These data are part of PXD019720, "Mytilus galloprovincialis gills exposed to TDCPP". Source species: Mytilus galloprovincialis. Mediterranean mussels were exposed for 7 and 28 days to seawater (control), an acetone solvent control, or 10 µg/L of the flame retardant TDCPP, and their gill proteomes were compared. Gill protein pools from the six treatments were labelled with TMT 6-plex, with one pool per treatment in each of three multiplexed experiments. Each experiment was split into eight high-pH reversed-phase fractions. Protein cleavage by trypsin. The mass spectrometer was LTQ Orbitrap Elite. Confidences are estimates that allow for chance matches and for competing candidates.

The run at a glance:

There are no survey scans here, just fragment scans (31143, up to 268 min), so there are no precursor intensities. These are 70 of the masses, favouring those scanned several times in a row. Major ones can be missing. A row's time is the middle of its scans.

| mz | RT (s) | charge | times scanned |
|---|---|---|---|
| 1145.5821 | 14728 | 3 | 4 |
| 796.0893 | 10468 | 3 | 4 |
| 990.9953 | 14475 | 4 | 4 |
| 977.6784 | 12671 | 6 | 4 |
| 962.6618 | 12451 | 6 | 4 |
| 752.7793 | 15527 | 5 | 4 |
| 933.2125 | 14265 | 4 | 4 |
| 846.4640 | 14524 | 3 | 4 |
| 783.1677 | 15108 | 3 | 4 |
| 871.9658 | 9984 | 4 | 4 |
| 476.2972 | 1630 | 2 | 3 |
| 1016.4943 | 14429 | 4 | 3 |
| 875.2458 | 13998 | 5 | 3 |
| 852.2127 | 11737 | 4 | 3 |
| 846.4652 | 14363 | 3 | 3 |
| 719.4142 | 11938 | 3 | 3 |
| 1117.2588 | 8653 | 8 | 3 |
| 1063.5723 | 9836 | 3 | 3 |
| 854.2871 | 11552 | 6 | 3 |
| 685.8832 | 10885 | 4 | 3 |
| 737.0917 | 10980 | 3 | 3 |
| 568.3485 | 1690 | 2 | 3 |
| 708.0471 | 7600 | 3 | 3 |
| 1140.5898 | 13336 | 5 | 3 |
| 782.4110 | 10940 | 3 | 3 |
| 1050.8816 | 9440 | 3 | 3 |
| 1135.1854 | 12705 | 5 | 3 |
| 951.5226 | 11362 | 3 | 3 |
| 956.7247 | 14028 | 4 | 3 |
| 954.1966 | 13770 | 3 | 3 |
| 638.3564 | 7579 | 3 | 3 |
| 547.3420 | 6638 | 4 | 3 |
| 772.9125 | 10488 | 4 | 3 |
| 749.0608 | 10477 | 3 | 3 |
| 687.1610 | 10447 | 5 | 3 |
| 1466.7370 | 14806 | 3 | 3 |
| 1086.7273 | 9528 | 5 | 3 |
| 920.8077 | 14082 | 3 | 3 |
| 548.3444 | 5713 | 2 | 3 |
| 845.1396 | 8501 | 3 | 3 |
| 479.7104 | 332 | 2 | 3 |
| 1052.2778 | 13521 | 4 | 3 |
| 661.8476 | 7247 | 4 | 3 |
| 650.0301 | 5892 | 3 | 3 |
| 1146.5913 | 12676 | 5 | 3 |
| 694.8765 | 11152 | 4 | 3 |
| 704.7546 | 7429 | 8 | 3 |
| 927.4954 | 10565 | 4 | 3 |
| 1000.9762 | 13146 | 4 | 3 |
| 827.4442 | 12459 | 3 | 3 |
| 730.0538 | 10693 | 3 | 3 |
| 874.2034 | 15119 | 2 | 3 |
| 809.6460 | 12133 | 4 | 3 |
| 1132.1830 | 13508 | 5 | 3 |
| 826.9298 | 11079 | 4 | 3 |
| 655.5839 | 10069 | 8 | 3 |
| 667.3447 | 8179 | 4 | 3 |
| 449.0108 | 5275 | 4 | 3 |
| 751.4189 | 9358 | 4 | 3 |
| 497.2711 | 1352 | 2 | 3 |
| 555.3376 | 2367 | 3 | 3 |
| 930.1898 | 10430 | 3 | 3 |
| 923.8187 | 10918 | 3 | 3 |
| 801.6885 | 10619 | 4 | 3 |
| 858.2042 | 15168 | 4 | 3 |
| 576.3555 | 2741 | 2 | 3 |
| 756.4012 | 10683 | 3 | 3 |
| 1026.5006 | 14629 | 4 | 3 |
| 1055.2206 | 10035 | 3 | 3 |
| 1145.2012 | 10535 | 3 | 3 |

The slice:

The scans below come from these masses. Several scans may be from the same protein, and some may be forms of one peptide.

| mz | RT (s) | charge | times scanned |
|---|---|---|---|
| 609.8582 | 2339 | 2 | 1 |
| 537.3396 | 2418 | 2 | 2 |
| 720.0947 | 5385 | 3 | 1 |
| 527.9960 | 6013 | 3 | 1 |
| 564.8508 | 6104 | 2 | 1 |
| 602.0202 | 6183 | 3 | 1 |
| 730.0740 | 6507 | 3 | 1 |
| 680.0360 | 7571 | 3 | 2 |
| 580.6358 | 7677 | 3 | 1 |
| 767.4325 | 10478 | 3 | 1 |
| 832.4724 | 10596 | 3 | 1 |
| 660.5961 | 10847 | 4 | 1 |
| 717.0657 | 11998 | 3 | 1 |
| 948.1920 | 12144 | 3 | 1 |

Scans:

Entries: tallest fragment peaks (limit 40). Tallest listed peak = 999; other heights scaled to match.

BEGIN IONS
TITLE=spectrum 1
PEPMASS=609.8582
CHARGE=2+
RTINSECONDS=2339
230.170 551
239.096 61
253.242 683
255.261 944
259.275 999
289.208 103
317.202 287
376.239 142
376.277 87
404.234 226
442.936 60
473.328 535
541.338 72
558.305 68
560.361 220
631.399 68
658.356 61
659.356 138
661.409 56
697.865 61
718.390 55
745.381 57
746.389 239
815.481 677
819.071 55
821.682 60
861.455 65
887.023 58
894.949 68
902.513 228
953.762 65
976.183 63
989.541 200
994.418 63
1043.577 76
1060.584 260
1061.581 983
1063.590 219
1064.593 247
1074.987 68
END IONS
Call: [+229.1629]-SSPGTSPK[+229.1629]
Conf.: very strong
Matched peaks: 376.277: y1; 473.328: y2; 560.361: y3; 661.409: y4; 815.481: y6; 902.513: y7; 317.202: b1; 404.234: b2; 558.305: b4; 659.356: b5; 746.389: b6; 289.208: a1; 376.239: a2; 718.390: a6; 230.170: cleaved tag

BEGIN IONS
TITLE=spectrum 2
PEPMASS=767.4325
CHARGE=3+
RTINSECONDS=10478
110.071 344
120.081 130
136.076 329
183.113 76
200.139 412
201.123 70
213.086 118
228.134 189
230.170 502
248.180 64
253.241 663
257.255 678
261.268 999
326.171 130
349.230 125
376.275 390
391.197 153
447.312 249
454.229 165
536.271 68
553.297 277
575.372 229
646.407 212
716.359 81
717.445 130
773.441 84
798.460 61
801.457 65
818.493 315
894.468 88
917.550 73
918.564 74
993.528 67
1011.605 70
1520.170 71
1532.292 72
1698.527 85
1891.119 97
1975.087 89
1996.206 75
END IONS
Call: NLYPDLQVIGGNVVTAAQAK[+229.1629]
Conf.: very strong
Matched peaks: 376.275: y1; 447.312: y2; 575.372: y3; 646.407: y4; 717.445: y5; 818.493: y6; 228.134: b2; 391.197: b3; 716.359: b6; 200.139: a2; 326.171: PDL internal; 454.229: PDLQ internal; 553.297: PDLQV internal; 136.076: Y immonium; 230.170: cleaved tag

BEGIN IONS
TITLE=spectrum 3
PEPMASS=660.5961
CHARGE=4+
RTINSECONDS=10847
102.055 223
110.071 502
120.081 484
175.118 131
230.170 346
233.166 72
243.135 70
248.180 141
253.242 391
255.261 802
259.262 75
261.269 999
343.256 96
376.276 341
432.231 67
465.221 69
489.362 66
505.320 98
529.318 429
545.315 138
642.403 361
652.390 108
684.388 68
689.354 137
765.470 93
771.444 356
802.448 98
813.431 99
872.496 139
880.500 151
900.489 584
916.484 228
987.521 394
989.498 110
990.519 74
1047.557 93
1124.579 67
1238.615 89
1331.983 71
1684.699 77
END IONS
Call: [+229.1629]-LADLEEFISGPNHANITQVADR
Conf.: very strong
Matched peaks: 175.118: y1; 689.354: y6; 802.448: y7; 916.484: y8; 987.521: y9; 1124.579: y10; 1238.615: y11; 343.256: b1; 529.318: b3; 642.403: b4; 771.444: b5; 900.489: b6; 1047.557: b7; 872.496: a6; 243.135: LE internal; 102.055: E immonium; 110.071: H immonium; 120.081: F immonium; 230.170: cleaved tag

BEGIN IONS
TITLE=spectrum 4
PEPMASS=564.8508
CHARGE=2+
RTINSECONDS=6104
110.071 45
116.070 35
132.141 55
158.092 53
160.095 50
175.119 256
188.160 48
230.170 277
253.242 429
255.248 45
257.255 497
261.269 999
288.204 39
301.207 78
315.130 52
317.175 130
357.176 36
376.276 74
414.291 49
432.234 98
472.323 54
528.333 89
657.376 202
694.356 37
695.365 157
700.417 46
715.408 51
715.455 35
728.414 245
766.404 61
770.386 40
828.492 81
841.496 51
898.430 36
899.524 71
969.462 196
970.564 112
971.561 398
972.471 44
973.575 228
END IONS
Call: [+229.1629]-ALNEAILR
Conf.: very strong
Matched peaks: 175.119: y1; 288.204: y2; 472.323: y4; 715.408: y6; 828.492: y7; 301.207: b1; 414.291: b2; 528.333: b3; 657.376: b4; 728.414: b5; 841.496: b6; 158.092: y1-NH3; 700.417: a5; 315.130: NEA internal; 357.176: LNE internal; 230.170: cleaved tag

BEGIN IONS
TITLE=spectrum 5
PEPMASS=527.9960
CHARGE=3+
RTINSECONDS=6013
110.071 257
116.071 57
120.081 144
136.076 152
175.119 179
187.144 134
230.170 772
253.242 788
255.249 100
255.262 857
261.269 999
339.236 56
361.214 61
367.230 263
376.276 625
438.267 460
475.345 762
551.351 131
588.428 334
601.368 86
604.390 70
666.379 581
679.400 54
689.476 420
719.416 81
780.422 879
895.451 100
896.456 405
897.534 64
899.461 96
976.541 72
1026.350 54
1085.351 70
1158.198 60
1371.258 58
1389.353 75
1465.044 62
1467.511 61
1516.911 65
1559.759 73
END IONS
Call: [+229.1629]-HAIDNITIVK[+229.1629]
Conf.: very strong
Matched peaks: 376.276: y1; 475.345: y2; 588.428: y3; 689.476: y4; 367.230: b1; 438.267: b2; 551.351: b3; 666.379: b4; 780.422: b5; 976.541: b7-H2O; 339.236: a1; 110.071: H immonium; 230.170: cleaved tag

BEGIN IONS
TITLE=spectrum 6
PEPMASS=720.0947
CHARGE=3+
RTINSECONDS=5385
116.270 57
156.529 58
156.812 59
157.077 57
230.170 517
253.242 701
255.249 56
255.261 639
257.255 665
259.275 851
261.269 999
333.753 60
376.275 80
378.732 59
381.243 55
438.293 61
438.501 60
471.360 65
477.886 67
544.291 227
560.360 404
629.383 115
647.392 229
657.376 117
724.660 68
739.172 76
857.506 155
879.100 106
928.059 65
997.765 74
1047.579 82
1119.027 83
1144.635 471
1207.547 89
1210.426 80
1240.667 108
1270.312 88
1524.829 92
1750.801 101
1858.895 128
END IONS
Call: [+229.1629]-DAQIK[+229.1629]PGTEISPSK[+229.1629]
Conf.: very strong
Matched peaks: 376.275: y1; 560.360: y3; 647.392: y4; 1047.579: y8; 1144.635: y9; 544.291: b3; 657.376: b4; 629.383: y4-H2O; 230.170: cleaved tag

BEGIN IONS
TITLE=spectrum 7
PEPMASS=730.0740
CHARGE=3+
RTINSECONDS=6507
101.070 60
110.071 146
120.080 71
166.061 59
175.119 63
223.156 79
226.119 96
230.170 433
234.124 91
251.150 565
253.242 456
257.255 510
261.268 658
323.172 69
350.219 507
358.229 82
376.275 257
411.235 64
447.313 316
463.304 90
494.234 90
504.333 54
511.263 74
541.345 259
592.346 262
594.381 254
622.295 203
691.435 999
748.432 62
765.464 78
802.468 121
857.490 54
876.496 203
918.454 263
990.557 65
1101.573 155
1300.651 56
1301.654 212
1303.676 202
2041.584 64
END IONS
Call: LHVIEVGQPPQGNQPFAK[+229.1629]
Conf.: very strong
Matched peaks: 376.275: y1; 447.313: y2; 594.381: y3; 691.435: y4; 990.557: y7; 251.150: b2; 350.219: b3; 463.304: b4; 592.346: b5; 748.432: b7; 876.496: b8; 802.468: y5-NH3; 223.156: a2; 226.119: QP internal; 323.172: QPP internal; 494.234: PPQGN internal; 622.295: PPQGNQ internal; 101.070: Q immonium; 110.071: H immonium; 120.080: F immonium; 230.170: cleaved tag

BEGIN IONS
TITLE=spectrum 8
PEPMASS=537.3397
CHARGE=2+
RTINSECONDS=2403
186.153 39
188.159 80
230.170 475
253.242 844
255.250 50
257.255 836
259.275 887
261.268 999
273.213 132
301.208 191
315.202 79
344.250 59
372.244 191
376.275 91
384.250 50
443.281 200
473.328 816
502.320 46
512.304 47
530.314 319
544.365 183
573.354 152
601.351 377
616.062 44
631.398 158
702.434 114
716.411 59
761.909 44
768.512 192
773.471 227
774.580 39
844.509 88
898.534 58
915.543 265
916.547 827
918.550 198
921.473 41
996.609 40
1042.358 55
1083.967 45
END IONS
Call: [+229.1629]-AAASAPK[+229.1629]
Conf.: very strong
Matched peaks: 376.275: y1; 473.328: y2; 544.365: y3; 631.398: y4; 702.434: y5; 773.471: y6; 301.208: b1; 372.244: b2; 443.281: b3; 530.314: b4; 601.351: b5; 512.304: b4-H2O; 273.213: a1; 344.250: a2; 502.320: a4; 573.354: a5; 230.170: cleaved tag

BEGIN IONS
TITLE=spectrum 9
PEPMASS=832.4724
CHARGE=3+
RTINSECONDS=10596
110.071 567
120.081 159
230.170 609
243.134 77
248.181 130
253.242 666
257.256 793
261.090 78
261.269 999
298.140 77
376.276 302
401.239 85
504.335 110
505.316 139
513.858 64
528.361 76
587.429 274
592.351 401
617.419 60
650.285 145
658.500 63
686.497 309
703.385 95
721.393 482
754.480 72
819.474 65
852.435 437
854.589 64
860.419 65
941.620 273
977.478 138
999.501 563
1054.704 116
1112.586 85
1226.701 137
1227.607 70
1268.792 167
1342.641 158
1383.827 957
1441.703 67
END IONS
Call: [+229.1629]-K[+229.1629]VPASLVDDIFMESEK[+229.1629]
Conf.: very strong
Matched peaks: 376.276: y1; 505.316: y2; 592.351: y3; 721.393: y4; 852.435: y5; 999.501: y6; 1112.586: y7; 1227.607: y8; 1342.641: y9; 1441.703: y10; 587.429: b1; 686.497: b2; 854.589: b4; 941.620: b5; 1054.704: b6; 1268.792: b8; 1383.827: b9; 703.385: y4-H2O; 658.500: a2; 261.090: ME internal; 120.081: F immonium; 230.170: cleaved tag

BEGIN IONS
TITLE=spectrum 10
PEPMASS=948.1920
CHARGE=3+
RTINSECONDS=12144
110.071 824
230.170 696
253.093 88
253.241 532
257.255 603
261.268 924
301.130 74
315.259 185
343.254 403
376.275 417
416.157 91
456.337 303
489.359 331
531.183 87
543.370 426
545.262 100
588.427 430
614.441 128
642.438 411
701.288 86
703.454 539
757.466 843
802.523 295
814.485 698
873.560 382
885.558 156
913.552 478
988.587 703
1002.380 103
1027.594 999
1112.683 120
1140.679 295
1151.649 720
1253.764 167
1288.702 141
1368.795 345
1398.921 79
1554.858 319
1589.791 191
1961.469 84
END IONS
Call: [+229.1629]-LLSVN[+0.9840]GVNLIDADHYDAVDVLK[+229.1629]
Conf.: very strong
Matched peaks: 376.275: y1; 489.359: y2; 588.427: y3; 703.454: y4; 802.523: y5; 873.560: y6; 988.587: y7; 1151.649: y8; 1288.702: y9; 1589.791: y12; 343.254: b1; 456.337: b2; 543.370: b3; 642.438: b4; 757.466: b5; 814.485: b6; 913.552: b7; 1027.594: b8; 1140.679: b9; 1253.764: b10; 1368.795: b11; 1554.858: b13; 315.259: a1; 614.441: a4; 885.558: a7; 1112.683: a9; 253.093: DH internal; 301.130: HY internal; 416.157: DHY internal; 531.183: DHYD internal; 110.071: H immonium; 230.170: cleaved tag

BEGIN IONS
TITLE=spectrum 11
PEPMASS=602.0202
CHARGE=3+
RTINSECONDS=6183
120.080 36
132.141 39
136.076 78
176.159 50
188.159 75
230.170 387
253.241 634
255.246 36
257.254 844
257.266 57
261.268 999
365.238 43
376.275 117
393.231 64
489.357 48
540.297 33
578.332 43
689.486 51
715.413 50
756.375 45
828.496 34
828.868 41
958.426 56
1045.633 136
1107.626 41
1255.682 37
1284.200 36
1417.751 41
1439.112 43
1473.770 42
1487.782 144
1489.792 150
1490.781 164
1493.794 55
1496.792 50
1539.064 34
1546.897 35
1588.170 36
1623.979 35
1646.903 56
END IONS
Call: [+229.1629]-YFSESDK[+229.1629]LK[+229.1629]
Conf.: strong
Matched peaks: 376.275: y1; 489.357: y2; 393.231: b1; 540.297: b2; 756.375: b4; 958.426: b6; 365.238: a1; 120.080: F immonium; 136.076: Y immonium; 230.170: cleaved tag

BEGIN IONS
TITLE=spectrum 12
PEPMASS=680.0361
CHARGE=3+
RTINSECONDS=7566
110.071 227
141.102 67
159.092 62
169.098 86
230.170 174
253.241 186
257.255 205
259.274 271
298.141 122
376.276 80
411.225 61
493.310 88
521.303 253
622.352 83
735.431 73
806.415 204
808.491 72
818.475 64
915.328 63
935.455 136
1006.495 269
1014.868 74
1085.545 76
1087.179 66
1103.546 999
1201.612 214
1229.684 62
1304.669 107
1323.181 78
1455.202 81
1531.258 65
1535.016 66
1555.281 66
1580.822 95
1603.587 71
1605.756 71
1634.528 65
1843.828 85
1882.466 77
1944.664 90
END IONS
Call: [+229.1629]-GPHTLTVPAELFQENR
Conf.: strong
Matched peaks: 806.415: y6; 935.455: y7; 1006.495: y8; 1103.546: y9; 521.303: b3; 622.352: b4; 735.431: b5; 1085.545: y9-H2O; 818.475: b6-H2O; 493.310: a3; 141.102: PA-CO internal; 169.098: PA internal; 298.141: PAE internal; 411.225: PAEL internal; 110.071: H immonium; 230.170: cleaved tag

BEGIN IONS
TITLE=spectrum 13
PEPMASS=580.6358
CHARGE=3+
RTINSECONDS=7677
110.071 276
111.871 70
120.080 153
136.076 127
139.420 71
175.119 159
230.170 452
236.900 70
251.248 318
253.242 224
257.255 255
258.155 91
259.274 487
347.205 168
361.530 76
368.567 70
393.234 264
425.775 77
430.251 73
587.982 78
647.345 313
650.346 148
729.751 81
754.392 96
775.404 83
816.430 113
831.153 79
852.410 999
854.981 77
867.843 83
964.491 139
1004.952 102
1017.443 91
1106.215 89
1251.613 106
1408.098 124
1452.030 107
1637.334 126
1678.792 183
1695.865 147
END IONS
Call: [+229.1629]-YWASDLQNSVATR
Conf.: very strong
Matched peaks: 175.119: y1; 347.205: y3; 647.345: y6; 775.404: y7; 393.234: b1; 650.346: b3; 852.410: b5; 258.155: y2-H2O; 136.076: Y immonium; 230.170: cleaved tag

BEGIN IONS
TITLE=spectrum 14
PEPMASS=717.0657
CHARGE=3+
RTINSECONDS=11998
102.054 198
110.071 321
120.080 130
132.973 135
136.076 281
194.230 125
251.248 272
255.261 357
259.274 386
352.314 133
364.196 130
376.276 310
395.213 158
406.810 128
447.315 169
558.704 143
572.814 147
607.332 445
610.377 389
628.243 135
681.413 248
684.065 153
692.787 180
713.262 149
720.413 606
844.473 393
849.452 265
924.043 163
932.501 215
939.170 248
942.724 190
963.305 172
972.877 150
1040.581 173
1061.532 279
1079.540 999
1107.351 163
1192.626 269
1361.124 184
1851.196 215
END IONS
Call: [+229.1629]-ETFIETELIYAYAK[+229.1629]
Conf.: very strong
Matched peaks: 376.276: y1; 447.315: y2; 610.377: y3; 681.413: y4; 844.473: y5; 607.332: b3; 720.413: b4; 849.452: b5; 1079.540: b7; 1192.626: b8; 932.501: b6-H2O; 1061.532: b7-H2O; 102.054: E immonium; 120.080: F immonium; 136.076: Y immonium

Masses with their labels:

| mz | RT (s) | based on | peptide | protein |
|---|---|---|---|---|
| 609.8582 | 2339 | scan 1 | [+229.1629]-SSPGTSPK[+229.1629] | Protein scribble (A0A8B6F0T3) |
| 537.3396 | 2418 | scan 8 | [+229.1629]-AAASAPK[+229.1629] | Clathrin heavy chain (A0A8B6GYC9) |
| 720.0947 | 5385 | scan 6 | [+229.1629]-DAQIK[+229.1629]PGTEISPSK[+229.1629] | Protein scribble (A0A8B6F0T3) |
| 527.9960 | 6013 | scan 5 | [+229.1629]-HAIDNITIVK[+229.1629] | Protein scribble (A0A8B6F0T3) |
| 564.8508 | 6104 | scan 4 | [+229.1629]-ALNEAILR | Uncharacterized protein (A0A8B6CA98) |
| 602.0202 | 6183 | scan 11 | [+229.1629]-YFSESDK[+229.1629]LK[+229.1629] | IMP dehydrogenase (A0A8B6DU64) |
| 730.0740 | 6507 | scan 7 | LHVIEVGQPPQGNQPFAK[+229.1629] | Clathrin heavy chain (A0A8B6GYC9) |
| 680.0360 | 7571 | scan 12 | [+229.1629]-GPHTLTVPAELFQENR | Xaa-Pro dipeptidase (A0A8B6DYG6) |
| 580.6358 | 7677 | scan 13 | [+229.1629]-YWASDLQNSVATR | Long-chain-acyl-CoA dehydrogenase (A0A8B6FHR5) |
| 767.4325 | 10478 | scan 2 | NLYPDLQVIGGNVVTAAQAK[+229.1629] | IMP dehydrogenase (A0A8B6DU64) |
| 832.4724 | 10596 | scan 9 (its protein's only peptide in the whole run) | [+229.1629]-K[+229.1629]VPASLVDDIFMESEK[+229.1629] | Striatin 1/3/4 (A0A8B6GH05) (rests on one peptide) |
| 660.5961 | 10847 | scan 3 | [+229.1629]-LADLEEFISGPNHANITQVADR | Clathrin heavy chain (A0A8B6GYC9) |
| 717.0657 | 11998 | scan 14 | [+229.1629]-ETFIETELIYAYAK[+229.1629] | Clathrin heavy chain (A0A8B6GYC9) |
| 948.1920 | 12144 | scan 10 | [+229.1629]-LLSVN[+0.9840]GVNLIDADHYDAVDVLK[+229.1629] | Protein scribble (A0A8B6F0T3) |

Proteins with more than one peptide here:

- Scans 1, 5, 6 and 10: 4 peptides of Protein scribble (MGAL_10B085492, A0A8B6F0T3). These scans cover residues 562-583, 934-943, 1172-1185 and 1305-1312 of its 1525 residues.
- Scans 2 and 11: 2 peptides of IMP dehydrogenase (MGAL_10B030370, A0A8B6DU64). These scans cover residues 30-49 and 128-136 of its 212 residues.
- Scans 3, 7, 8 and 14: 4 peptides of Clathrin heavy chain (MGAL_10B026917, A0A8B6GYC9). These scans cover residues 234-251, 389-395, 1172-1185 and 1189-1210 of its 1681 residues.